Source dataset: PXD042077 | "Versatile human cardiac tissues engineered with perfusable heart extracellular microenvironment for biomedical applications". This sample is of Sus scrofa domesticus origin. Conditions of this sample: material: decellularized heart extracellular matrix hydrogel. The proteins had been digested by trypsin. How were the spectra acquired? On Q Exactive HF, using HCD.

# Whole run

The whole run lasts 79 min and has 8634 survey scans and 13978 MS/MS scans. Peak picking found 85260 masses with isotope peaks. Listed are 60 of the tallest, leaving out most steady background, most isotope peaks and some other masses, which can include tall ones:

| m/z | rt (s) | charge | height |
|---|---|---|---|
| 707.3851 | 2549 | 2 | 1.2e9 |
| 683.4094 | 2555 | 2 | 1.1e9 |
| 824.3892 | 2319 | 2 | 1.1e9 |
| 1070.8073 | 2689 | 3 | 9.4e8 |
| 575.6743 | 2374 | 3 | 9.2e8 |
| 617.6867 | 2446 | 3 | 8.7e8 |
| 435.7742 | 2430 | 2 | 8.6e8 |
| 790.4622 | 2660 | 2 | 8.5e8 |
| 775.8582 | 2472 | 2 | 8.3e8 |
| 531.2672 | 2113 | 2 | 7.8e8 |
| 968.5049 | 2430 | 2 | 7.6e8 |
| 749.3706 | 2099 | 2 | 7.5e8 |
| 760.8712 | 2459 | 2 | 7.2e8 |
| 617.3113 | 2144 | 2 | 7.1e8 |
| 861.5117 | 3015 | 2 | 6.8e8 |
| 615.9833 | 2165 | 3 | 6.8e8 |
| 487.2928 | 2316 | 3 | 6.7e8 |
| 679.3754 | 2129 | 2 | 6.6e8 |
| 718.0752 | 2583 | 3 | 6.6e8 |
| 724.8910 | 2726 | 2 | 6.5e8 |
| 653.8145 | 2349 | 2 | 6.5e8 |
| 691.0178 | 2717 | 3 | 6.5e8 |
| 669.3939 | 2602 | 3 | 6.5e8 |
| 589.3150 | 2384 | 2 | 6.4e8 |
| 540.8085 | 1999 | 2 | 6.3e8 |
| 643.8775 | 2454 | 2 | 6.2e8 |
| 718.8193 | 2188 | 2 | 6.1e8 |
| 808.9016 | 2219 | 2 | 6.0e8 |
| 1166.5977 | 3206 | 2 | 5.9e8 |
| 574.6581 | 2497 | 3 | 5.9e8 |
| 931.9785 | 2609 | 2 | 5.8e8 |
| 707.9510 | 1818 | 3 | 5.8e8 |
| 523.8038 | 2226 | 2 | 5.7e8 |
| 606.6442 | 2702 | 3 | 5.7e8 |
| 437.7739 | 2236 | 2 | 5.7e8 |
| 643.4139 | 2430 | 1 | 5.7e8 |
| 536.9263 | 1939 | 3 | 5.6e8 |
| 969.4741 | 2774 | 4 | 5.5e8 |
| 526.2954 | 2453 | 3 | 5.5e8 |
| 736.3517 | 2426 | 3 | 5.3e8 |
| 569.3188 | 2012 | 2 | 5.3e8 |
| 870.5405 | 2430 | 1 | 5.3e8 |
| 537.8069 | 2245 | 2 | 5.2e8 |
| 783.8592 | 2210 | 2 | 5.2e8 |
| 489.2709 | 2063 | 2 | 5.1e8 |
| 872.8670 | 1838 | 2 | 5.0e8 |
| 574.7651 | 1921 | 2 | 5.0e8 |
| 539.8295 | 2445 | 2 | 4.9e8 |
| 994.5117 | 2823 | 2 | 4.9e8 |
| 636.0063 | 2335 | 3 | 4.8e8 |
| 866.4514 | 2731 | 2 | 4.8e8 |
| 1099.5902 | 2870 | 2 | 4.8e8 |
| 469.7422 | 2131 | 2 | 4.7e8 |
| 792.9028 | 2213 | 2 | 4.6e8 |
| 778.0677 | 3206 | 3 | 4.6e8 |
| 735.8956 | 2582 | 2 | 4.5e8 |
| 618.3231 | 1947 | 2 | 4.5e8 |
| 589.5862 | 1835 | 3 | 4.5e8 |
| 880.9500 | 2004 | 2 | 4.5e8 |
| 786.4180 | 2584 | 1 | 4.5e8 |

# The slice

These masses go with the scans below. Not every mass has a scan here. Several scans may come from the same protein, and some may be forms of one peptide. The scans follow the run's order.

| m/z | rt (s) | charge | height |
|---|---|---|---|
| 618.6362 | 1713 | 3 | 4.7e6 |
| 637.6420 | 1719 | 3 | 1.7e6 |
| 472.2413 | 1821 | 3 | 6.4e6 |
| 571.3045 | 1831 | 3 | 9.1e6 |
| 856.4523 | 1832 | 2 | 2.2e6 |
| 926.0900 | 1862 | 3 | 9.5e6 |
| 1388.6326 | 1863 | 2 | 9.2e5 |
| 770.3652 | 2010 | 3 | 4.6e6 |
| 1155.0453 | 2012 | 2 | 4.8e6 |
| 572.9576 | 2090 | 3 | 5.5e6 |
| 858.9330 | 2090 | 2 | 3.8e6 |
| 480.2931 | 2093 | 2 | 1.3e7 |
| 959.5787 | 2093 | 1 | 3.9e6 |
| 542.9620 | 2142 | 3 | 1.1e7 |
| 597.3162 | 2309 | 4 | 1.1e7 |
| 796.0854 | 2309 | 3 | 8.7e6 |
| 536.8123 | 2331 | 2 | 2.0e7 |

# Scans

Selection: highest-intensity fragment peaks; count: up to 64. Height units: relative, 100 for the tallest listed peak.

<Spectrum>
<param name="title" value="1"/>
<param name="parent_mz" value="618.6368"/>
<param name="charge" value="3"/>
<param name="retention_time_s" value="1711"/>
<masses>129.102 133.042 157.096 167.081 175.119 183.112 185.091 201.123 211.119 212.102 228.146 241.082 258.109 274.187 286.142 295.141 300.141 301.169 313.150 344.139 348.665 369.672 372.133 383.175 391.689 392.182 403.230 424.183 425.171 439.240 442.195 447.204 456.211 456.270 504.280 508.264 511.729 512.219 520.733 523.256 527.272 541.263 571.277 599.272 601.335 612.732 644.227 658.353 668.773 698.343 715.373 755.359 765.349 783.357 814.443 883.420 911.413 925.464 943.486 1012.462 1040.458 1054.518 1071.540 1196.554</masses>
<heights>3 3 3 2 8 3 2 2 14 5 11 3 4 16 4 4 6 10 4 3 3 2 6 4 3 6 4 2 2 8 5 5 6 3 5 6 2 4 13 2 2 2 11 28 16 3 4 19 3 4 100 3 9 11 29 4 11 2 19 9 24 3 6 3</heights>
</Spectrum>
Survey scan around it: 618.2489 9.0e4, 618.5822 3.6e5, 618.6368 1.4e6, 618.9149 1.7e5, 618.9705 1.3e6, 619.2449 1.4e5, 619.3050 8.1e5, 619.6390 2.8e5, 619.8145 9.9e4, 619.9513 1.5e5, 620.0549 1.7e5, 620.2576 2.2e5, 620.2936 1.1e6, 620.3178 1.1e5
Putative peptide: ARPNC(cam)PSQEVGGPTEVR, probability 0.99
From: Xin actin binding repeat containing 1 (XIRP1, A0A8D1GT57)
Fragment ions:
  175.119 y(1)
  274.187 y(2)
  403.230 y(3)
  504.280 y(4)
  601.335 y(5)
  301.169 y(5)++
  658.353 y(6)
  715.373 y(7)
  814.443 y(8)
  943.486 y(9)
  1071.540 y(10)
  765.349 y(14)++
  228.146 b(2)
  439.240 b(4)
  599.272 b(5)
  300.141 b(5)++
  348.665 b(6)++
  783.357 b(7)
  392.182 b(7)++
  911.413 b(8)
  456.211 b(8)++
  1040.458 b(9)
  520.733 b(9)++
  1196.554 b(11)
  698.343 y(7)-NH3
  1054.518 y(10)-NH3
  527.272 y(10)-H2O++
  571.277 y(11)-NH3++
  883.420 y(16)-NH3++
  211.119 b(2)-NH3
  383.175 b(7)-H2O++
  447.204 b(8)-H2O++
  511.729 b(9)-H2O++
  512.219 b(9)-NH3++
  755.359 a(7)
  1012.462 a(9)
  129.102 internal VG-CO
  157.096 internal VG
  167.081 internal PS-H2O
  185.091 internal PS
  212.102 internal PN
  258.109 internal QE
  286.142 internal EVG
  295.141 internal PSQ-H2O
  313.150 internal PSQ
  372.133 internal PNC(cam)
  442.195 internal PSQE
  541.263 internal PSQEV
  133.042 imm. C(cam)

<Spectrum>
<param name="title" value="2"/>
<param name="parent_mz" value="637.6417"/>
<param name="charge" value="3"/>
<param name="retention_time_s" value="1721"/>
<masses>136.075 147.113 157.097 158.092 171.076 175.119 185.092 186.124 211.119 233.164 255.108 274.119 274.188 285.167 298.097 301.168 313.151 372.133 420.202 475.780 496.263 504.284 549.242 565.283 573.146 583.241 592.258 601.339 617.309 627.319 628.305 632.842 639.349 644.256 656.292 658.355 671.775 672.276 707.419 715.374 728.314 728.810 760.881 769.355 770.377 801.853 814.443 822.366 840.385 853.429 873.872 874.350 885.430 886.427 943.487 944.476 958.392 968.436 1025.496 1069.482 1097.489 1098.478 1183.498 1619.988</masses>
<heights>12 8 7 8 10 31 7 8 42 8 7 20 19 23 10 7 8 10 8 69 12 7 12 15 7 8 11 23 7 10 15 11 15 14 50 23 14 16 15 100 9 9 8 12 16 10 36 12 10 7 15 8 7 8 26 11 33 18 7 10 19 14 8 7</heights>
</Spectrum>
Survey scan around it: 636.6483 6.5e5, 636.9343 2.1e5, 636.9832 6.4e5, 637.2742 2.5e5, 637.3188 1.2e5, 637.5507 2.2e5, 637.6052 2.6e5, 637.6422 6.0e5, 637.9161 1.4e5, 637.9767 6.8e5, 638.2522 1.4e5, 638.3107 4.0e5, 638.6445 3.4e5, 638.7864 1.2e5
Relative to scan 1, the neutral mass is about 57.01 Da heavier. The peaks in common include scan 1's y(2), y(4), y(5), y(5)++, y(6), y(7), y(8) and y(9). Shifted by that mass: scan 1's b(2) to 285.167, b(4) to 496.263, b(5) to 656.292, b(7) to 840.385, b(8) to 968.436.
Putative peptide: (cam)-ARPNC(cam)PSQEVGGPTEVR, probability 0.70
From: Xin actin binding repeat containing 1 (XIRP1, A0A8D1GT57), if the peptide is right
Fragment ions:
  175.119 y(1)
  274.188 y(2)
  504.284 y(4)
  601.339 y(5)
  301.168 y(5)++
  658.355 y(6)
  715.374 y(7)
  814.443 y(8)
  943.487 y(9)
  285.167 b(2)
  496.263 b(4)
  656.292 b(5)
  840.385 b(7)
  968.436 b(8)
  1097.489 b(9)
  549.242 b(9)++
  158.092 y(1)-NH3
  822.366 b(7)-H2O
  1069.482 a(9)
  157.097 internal VG
  185.092 internal PS
  313.151 internal PSQ
  372.133 internal PNC(cam)

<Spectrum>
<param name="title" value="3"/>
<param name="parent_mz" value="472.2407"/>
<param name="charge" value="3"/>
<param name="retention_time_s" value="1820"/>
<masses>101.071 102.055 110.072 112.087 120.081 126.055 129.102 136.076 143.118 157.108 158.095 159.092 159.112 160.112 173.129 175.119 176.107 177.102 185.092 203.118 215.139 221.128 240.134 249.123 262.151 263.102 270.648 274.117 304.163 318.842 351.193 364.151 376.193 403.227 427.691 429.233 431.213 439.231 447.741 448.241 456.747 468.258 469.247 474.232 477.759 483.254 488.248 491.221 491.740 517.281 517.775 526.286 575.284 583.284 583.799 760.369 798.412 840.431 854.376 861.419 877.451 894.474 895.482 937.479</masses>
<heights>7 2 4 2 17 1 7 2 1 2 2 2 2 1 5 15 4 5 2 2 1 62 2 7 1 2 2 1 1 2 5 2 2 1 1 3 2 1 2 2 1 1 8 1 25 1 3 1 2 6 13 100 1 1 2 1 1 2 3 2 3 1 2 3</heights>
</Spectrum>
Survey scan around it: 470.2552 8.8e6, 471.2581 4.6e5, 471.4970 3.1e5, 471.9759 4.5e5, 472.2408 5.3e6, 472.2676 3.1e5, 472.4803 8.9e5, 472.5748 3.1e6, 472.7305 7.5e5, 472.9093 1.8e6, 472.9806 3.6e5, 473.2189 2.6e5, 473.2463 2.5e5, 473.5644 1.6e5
Putative peptide: TFDPPGGVRPSER, probability 0.99
From: Xin actin binding repeat containing 1 (XIRP1, A0A8D1GT57)
Fragment ions:
  175.119 y(1)
  304.163 y(2)
  488.248 y(4)
  429.233 y(8)++
  477.759 y(9)++
  526.286 y(10)++
  351.193 y(10)+++
  583.799 y(11)++
  249.123 b(2)
  364.151 b(3)
  157.108 y(1)-H2O
  158.095 y(1)-NH3
  840.431 y(8)-NH3
  937.479 y(9)-NH3
  469.247 y(9)-NH3++
  517.281 y(10)-H2O++
  517.775 y(10)-NH3++
  575.284 y(11)-NH3++
  221.128 a(2)
  185.092 internal PS
  263.102 internal FD
  102.055 imm. E
  112.087 imm. R-NH3
  120.081 imm. F

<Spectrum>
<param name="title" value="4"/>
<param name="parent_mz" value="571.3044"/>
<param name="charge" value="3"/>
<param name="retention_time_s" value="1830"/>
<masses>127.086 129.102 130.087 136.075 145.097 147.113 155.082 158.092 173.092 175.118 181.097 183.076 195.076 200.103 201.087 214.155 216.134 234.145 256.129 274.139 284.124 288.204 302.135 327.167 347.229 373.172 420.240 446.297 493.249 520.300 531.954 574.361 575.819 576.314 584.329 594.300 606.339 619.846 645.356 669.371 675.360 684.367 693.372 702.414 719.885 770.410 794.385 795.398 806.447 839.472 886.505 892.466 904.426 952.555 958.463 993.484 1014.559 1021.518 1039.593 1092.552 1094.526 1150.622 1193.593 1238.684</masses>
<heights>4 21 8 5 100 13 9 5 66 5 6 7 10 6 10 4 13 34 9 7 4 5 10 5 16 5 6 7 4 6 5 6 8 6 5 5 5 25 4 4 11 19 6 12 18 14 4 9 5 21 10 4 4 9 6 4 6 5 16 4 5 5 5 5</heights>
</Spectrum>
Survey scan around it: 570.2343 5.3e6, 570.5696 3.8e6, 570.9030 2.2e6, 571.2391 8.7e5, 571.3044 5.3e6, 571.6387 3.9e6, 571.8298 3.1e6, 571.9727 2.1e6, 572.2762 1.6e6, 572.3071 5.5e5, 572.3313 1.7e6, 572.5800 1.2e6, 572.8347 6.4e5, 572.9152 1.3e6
Putative peptide: TATAEAQSLHQQVLSK, probability 0.99
From: Xin actin binding repeat containing 1 (XIRP1, A0A8D1GT57)
Fragment ions:
  147.113 y(1)
  234.145 y(2)
  347.229 y(3)
  446.297 y(4)
  574.361 y(5)
  702.414 y(6)
  839.472 y(7)
  420.240 y(7)++
  952.555 y(8)
  1039.593 y(9)
  520.300 y(9)++
  584.329 y(10)++
  1238.684 y(11)
  619.846 y(11)++
  684.367 y(12)++
  719.885 y(13)++
  770.410 y(14)++
  173.092 b(2)
  274.139 b(3)
  129.102 y(1)-H2O
  130.087 y(1)-NH3
  216.134 y(2)-H2O
  1150.622 y(10)-NH3
  575.819 y(10)-NH3++
  675.360 y(12)-H2O++
  155.082 b(2)-H2O
  256.129 b(3)-H2O
  327.167 b(4)-H2O
  145.097 a(2)
  183.076 internal AE-H2O
  200.103 internal AQ
  201.087 internal AE
  284.124 internal TAE-H2O
  302.135 internal TAE
  373.172 internal ATAE
  493.249 internal HQQV

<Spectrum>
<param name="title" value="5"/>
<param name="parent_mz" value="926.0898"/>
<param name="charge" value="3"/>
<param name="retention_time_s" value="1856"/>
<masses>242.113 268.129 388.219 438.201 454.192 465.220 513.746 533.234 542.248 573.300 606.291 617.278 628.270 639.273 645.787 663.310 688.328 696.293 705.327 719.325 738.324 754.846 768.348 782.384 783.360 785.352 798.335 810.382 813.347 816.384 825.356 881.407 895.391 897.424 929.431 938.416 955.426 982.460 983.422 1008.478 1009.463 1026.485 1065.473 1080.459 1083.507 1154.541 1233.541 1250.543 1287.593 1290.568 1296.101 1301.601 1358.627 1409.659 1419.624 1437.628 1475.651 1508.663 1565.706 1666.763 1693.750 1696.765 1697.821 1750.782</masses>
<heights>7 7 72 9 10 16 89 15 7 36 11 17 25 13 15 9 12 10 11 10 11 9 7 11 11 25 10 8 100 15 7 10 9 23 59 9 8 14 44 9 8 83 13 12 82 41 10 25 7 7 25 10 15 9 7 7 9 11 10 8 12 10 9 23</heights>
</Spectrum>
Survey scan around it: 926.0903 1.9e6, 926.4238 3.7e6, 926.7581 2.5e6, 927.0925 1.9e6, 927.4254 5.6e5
Putative peptide: VAGC(cam)GRQEAPGQGDGEQAFQEDREGK, probability 0.90
From: Rho GTPase activating protein 30 (ARHGAP30, A0A8D1XQ44)
Fragment ions:
  1008.478 y(8)
  1508.663 y(13)
  754.846 y(13)++
  1565.706 y(14)
  783.360 y(14)++
  1693.750 y(15)
  1750.782 y(16)
  929.431 b(9)
  465.220 b(9)++
  1026.485 b(10)
  513.746 b(10)++
  1083.507 b(11)
  542.248 b(11)++
  606.291 b(12)++
  785.352 b(16)++
  688.328 y(12)-H2O++
  1009.463 b(10)-NH3
  1065.473 b(11)-H2O

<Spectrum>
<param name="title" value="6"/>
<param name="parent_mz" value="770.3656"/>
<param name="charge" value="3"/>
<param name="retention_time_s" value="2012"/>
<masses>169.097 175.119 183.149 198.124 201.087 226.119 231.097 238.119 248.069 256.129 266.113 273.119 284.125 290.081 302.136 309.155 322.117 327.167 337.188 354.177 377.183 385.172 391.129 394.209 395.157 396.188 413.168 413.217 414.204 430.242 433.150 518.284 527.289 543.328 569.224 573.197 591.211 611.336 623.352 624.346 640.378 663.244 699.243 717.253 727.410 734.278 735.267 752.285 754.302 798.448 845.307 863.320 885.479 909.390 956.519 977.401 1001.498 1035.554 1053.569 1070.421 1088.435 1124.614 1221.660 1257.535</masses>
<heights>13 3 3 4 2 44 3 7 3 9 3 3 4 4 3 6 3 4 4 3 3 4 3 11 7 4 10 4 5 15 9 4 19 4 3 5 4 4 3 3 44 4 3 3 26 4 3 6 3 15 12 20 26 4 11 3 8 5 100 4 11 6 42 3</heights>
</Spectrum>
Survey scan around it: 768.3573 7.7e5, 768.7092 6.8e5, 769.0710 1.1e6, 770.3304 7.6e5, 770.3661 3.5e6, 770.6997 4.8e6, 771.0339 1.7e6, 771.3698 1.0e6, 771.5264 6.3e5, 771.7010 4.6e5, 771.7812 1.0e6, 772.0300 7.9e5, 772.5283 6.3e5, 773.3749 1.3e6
Putative peptide: EATEC(cam)SGQPQPAPASASPLPTGR, probability 0.99
From: Xin actin binding repeat containing 1 (XIRP1, A0A8D1GT57)
Fragment ions:
  175.119 y(1)
  430.242 y(4)
  543.328 y(5)
  640.378 y(6)
  727.410 y(7)
  798.448 y(8)
  885.479 y(9)
  956.519 y(10)
  1053.569 y(11)
  527.289 y(11)++
  1124.614 y(12)
  1221.660 y(13)
  611.336 y(13)++
  201.087 b(2)
  302.136 b(3)
  591.211 b(5)
  735.267 b(7)
  863.320 b(8)
  1088.435 b(10)
  413.217 y(4)-NH3
  623.352 y(6)-NH3
  1035.554 y(11)-H2O
  518.284 y(11)-H2O++
  284.125 b(3)-H2O
  413.168 b(4)-H2O
  573.197 b(5)-H2O
  717.253 b(7)-H2O
  845.307 b(8)-H2O
  1070.421 b(10)-H2O
  169.097 internal PA
  198.124 internal QP-CO
  226.119 internal QP
  231.097 internal TE
  238.119 internal PAS-H2O
  248.069 internal C(cam)S
  256.129 internal PAS
  273.119 internal SGQ
  290.081 internal EC(cam)
  327.167 internal APAS
  337.188 internal PAPA
  354.177 internal QPQ
  391.129 internal TEC(cam)
  394.209 internal PQPA
  433.150 internal C(cam)SGQ

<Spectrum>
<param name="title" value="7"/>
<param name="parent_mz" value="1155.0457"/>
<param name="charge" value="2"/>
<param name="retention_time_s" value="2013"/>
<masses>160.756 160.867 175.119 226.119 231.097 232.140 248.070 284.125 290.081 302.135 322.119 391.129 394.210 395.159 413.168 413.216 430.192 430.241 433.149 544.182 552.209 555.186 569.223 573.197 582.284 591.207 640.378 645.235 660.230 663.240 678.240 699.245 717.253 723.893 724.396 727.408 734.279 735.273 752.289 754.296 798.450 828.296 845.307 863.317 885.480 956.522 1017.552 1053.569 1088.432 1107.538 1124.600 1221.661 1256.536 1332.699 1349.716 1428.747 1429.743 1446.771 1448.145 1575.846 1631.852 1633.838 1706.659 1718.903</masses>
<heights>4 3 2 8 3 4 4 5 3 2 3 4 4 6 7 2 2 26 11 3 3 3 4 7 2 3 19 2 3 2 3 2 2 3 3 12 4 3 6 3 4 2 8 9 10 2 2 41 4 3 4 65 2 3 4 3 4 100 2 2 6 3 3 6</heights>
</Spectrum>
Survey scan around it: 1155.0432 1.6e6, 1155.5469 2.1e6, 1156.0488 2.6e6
Same neutral mass as scan 6, in a different charge state and at about the same time. Recurring here: that scan's y(6), y(7), y(8), y(9), y(10), y(11), y(12) and y(13).
Putative peptide: EATEC(cam)SGQPQPAPASASPLPTGR, probability 0.99
From: Xin actin binding repeat containing 1 (XIRP1, A0A8D1GT57)
Fragment ions:
  175.119 y(1)
  232.140 y(2)
  430.241 y(4)
  640.378 y(6)
  727.408 y(7)
  798.450 y(8)
  885.480 y(9)
  956.522 y(10)
  1053.569 y(11)
  1124.600 y(12)
  1221.661 y(13)
  1349.716 y(14)
  1446.771 y(15)
  723.893 y(15)++
  1631.852 y(17)
  302.135 b(3)
  591.207 b(5)
  678.240 b(6)
  863.317 b(8)
  1088.432 b(10)
  413.216 y(4)-NH3
  1332.699 y(14)-NH3
  1428.747 y(15)-H2O
  1429.743 y(15)-NH3
  284.125 b(3)-H2O
  413.168 b(4)-H2O
  573.197 b(5)-H2O
  660.230 b(6)-H2O
  717.253 b(7)-H2O
  845.307 b(8)-H2O
  226.119 internal QP
  231.097 internal TE
  248.070 internal C(cam)S
  290.081 internal EC(cam)
  391.129 internal TEC(cam)
  394.210 internal PQPA
  433.149 internal C(cam)SGQ
  724.396 y(15)++ iso1

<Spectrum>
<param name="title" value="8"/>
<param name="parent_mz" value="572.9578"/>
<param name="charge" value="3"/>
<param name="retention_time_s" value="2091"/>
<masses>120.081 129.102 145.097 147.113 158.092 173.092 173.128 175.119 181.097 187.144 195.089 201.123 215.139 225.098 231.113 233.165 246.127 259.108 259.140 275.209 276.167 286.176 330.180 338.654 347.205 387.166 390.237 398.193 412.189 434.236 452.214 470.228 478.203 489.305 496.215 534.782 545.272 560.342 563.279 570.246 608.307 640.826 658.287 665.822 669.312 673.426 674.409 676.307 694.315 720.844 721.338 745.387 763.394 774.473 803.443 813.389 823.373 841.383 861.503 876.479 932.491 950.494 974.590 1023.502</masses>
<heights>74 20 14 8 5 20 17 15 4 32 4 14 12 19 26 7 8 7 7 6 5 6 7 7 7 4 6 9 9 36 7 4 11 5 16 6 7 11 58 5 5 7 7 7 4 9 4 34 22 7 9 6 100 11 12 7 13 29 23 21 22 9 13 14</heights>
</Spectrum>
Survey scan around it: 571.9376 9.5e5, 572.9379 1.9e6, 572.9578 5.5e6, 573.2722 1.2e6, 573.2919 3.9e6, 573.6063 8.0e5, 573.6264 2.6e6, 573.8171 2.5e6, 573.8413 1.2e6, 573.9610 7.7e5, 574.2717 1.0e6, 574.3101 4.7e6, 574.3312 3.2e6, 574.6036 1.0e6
Putative peptide: HSPSSPTFISIESATR, probability 0.99
From: Xin actin binding repeat containing 1 (XIRP1, A0A8D1GT57)
Fragment ions:
  175.119 y(1)
  276.167 y(2)
  347.205 y(3)
  434.236 y(4)
  563.279 y(5)
  763.394 y(7)
  876.479 y(8)
  225.098 b(2)
  496.215 b(5)
  694.315 b(7)
  841.383 b(8)
  158.092 y(1)-NH3
  259.140 y(2)-NH3
  330.180 y(3)-NH3
  545.272 y(5)-H2O
  745.387 y(7)-H2O
  478.203 b(5)-H2O
  676.307 b(7)-H2O
  338.654 b(7)-H2O++
  823.373 b(8)-H2O
  412.189 b(8)-H2O++
  813.389 a(8)
  173.128 internal IS-CO
  201.123 internal IS
  470.228 internal PSSPT
  120.081 imm. F
Likely interfering peptide: TALSTIAVATAK, 2+, precursor 573.84. Ions: y(1) 147.113, b(2) 173.092, b(3) 286.176, y(4) 390.237, y(5) 489.305, y(6) 560.342, y(7) 673.426, y(8) 774.473, y(9) 861.503, y(10) 974.590

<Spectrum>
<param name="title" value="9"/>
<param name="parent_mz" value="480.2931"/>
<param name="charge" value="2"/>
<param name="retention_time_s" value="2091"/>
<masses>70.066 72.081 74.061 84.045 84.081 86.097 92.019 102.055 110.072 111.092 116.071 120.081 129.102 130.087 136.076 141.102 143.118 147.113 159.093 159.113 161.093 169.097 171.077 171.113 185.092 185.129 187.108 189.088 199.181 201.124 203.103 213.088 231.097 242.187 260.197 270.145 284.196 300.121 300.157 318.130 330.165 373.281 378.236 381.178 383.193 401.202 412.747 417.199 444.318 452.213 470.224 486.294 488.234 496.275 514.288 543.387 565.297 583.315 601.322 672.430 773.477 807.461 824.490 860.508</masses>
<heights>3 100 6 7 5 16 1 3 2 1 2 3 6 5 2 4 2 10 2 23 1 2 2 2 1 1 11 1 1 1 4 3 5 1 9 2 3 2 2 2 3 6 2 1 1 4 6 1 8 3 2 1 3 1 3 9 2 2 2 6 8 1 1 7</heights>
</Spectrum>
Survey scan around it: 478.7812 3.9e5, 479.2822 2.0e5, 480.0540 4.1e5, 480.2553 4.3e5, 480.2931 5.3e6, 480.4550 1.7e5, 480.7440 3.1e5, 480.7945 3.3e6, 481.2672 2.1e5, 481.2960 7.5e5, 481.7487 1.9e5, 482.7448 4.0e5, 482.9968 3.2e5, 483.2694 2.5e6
Putative peptide: VSTEVALLK, probability 0.99
From: Xin actin binding repeat containing 1 (XIRP1, A0A8D1GT57)
Fragment ions:
  147.113 y(1)
  260.197 y(2)
  373.281 y(3)
  444.318 y(4)
  543.387 y(5)
  672.430 y(6)
  773.477 y(7)
  860.508 y(8)
  187.108 b(2)
  417.199 b(4)
  129.102 y(1)-H2O
  130.087 y(1)-NH3
  242.187 y(2)-H2O
  378.236 y(7)-H2O++
  169.097 b(2)-H2O
  270.145 b(3)-H2O
  159.113 a(2)
  143.118 internal VA-CO
  161.093 internal ST-CO
  171.077 internal ST-H2O
  171.113 internal VA
  185.129 internal AL
  189.088 internal ST
  203.103 internal TE-CO
  213.088 internal TE-H2O
  231.097 internal TE
  284.196 internal VAL
  300.121 internal STE-H2O
  300.157 internal EVA
  318.130 internal STE
  330.165 internal TEV
  401.202 internal TEVA
  72.081 imm. V
  74.061 imm. T
  84.045 imm. E-H2O
  84.081 imm. K-NH3
  86.097 imm. L/I
  102.055 imm. E

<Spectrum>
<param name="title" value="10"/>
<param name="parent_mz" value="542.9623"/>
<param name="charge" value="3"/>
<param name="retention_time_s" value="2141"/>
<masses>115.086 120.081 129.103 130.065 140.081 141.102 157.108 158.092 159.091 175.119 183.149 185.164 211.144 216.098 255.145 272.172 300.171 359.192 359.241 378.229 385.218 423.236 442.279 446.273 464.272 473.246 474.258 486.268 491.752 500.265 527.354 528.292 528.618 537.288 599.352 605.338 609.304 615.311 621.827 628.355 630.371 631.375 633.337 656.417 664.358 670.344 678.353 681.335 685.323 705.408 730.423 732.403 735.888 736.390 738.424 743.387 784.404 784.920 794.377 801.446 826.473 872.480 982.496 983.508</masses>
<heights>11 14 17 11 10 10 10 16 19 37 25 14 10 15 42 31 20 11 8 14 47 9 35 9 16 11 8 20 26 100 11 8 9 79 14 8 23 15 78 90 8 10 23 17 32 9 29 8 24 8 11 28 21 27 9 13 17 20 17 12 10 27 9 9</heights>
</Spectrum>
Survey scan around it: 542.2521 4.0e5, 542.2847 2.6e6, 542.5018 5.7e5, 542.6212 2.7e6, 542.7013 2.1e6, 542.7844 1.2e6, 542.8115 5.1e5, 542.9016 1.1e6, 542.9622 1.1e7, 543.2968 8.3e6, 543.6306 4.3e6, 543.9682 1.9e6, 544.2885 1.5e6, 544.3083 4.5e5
Putative peptide: RLDTLREDWGLPR, probability 0.99
From: Xin actin binding repeat containing 1 (XIRP1, A0A8D1GT57)
Fragment ions:
  175.119 y(1)
  272.172 y(2)
  442.279 y(4)
  628.355 y(5)
  743.387 y(6)
  735.888 y(12)++
  385.218 b(3)
  486.268 b(4)
  599.352 b(5)
  378.229 b(6)++
  500.265 b(8)++
  678.353 b(11)++
  157.108 y(1)-H2O
  158.092 y(1)-NH3
  255.145 y(2)-NH3
  670.344 y(11)-H2O++
  738.424 b(6)-NH3
  982.496 b(8)-NH3
  491.752 b(8)-NH3++
  537.288 parent-NH3+++
  183.149 internal LP-CO
  211.144 internal LP
  159.091 imm. W
  736.390 y(12)++ iso1
  983.508 b(8)-NH3 iso1

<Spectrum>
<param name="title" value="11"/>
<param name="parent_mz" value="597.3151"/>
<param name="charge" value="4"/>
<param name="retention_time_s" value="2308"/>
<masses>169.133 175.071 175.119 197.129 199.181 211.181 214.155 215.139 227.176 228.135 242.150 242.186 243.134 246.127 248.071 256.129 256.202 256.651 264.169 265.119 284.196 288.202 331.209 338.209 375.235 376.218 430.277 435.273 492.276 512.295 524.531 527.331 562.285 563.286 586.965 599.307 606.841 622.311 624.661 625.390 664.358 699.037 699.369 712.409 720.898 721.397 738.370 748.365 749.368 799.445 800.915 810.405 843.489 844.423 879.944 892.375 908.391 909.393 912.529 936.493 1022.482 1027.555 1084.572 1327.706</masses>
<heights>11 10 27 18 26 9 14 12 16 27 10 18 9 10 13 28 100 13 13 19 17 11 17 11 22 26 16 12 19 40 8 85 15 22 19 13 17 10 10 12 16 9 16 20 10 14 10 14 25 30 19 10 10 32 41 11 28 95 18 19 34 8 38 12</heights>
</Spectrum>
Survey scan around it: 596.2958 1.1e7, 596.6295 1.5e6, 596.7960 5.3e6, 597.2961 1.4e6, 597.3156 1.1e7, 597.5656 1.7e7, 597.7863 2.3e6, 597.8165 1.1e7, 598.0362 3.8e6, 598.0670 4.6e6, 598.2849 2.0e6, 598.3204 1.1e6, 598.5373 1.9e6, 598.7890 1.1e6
Putative peptide: SSVQLLASC(cam)IDKGDLSSLHSLR, probability 0.99
From: Xin actin binding repeat containing 1 (XIRP1, A0A8D1GT57)
Fragment ions:
  175.119 y(1)
  288.202 y(2)
  375.235 y(3)
  512.295 y(4)
  256.651 y(4)++
  712.409 y(6)
  799.445 y(7)
  912.529 y(8)
  1027.555 y(9)
  1084.572 y(10)
  606.841 y(11)++
  1327.706 y(12)
  664.358 y(12)++
  720.898 y(13)++
  800.915 y(14)++
  844.423 y(15)++
  563.286 y(15)+++
  879.944 y(16)++
  586.965 y(16)+++
  936.493 y(17)++
  624.661 y(17)+++
  175.071 b(2)
  256.129 b(3)-H2O
  721.397 y(13)++ iso1

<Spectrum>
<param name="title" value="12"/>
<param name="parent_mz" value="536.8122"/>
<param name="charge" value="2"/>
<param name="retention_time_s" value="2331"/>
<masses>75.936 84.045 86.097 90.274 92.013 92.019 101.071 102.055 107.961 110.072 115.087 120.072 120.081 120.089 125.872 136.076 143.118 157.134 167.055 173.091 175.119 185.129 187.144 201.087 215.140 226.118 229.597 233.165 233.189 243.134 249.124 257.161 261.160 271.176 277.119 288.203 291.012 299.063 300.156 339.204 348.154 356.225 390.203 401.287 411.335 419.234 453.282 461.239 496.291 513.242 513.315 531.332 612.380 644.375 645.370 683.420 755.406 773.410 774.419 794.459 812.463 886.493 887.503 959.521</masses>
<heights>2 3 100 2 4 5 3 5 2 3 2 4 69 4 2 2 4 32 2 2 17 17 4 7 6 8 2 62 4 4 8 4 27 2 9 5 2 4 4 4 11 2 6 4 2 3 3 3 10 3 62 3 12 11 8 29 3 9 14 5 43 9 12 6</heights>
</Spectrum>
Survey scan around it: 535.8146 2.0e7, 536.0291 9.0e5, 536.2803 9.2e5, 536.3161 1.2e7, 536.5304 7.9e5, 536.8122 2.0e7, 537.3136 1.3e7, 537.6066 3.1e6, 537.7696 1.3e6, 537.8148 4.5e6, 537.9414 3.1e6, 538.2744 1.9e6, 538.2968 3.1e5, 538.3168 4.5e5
Putative peptide: LFEAVPQLR, probability 0.99
From: Xin actin binding repeat containing 1 (XIRP1, A0A8D1GT57)
Fragment ions:
  175.119 y(1)
  288.203 y(2)
  513.315 y(4)
  257.161 y(4)++
  612.380 y(5)
  683.420 y(6)
  812.463 y(7)
  261.160 b(2)
  390.203 b(3)
  461.239 b(4)
  271.176 y(2)-NH3
  496.291 y(4)-NH3
  794.459 y(7)-H2O
  233.165 a(2)
  173.091 internal EA-CO
  201.087 internal EA
  226.118 internal PQ
  249.124 internal FE-CO
  277.119 internal FE
  300.156 internal EAV
  339.204 internal PQL
  348.154 internal FEA
  84.045 imm. E-H2O
  86.097 imm. L/I
  101.071 imm. Q
  102.055 imm. E
  120.081 imm. F

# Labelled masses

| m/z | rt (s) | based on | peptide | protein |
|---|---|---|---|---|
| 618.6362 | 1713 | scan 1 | ARPNC(cam)PSQEVGGPTEVR | XIRP1 |
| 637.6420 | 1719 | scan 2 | (cam)-ARPNC(cam)PSQEVGGPTEVR (uncertain) | XIRP1, if the peptide is right |
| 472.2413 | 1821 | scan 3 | TFDPPGGVRPSER | XIRP1 |
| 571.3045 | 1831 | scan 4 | TATAEAQSLHQQVLSK | XIRP1 |
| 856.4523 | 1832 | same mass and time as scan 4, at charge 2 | TATAEAQSLHQQVLSK | XIRP1 |
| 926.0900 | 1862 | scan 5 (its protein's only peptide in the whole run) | VAGC(cam)GRQEAPGQGDGEQAFQEDREGK | ARHGAP30 (rests on one peptide) |
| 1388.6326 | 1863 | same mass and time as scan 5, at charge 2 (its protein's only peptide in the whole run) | VAGC(cam)GRQEAPGQGDGEQAFQEDREGK | ARHGAP30 (rests on one peptide) |
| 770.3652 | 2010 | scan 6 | EATEC(cam)SGQPQPAPASASPLPTGR | XIRP1 |
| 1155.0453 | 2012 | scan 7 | EATEC(cam)SGQPQPAPASASPLPTGR | XIRP1 |
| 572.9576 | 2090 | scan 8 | HSPSSPTFISIESATR | XIRP1 |
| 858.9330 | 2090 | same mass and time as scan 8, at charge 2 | HSPSSPTFISIESATR | XIRP1 |
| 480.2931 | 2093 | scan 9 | VSTEVALLK | XIRP1 |
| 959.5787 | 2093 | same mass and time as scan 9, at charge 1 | VSTEVALLK | XIRP1 |
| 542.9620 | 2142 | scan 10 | RLDTLREDWGLPR | XIRP1 |
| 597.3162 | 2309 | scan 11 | SSVQLLASC(cam)IDKGDLSSLHSLR | XIRP1 |
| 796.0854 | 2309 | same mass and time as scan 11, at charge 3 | SSVQLLASC(cam)IDKGDLSSLHSLR | XIRP1 |
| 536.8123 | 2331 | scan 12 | LFEAVPQLR | XIRP1 |

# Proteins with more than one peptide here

- Scans 1, 3, 4, 6, 7, 8, 9, 10, 11 and 12: 9 peptides of Xin actin binding repeat containing 1 (XIRP1, A0A8D1GT57). These scans cover residues 950-971, 1076-1091, 1167-1179, 1516-1524, 1550-1558, 1612-1628, 1664-1676, 1683-1698 and 1741-1763 of its 1861 residues. Scan 2 may belong here too.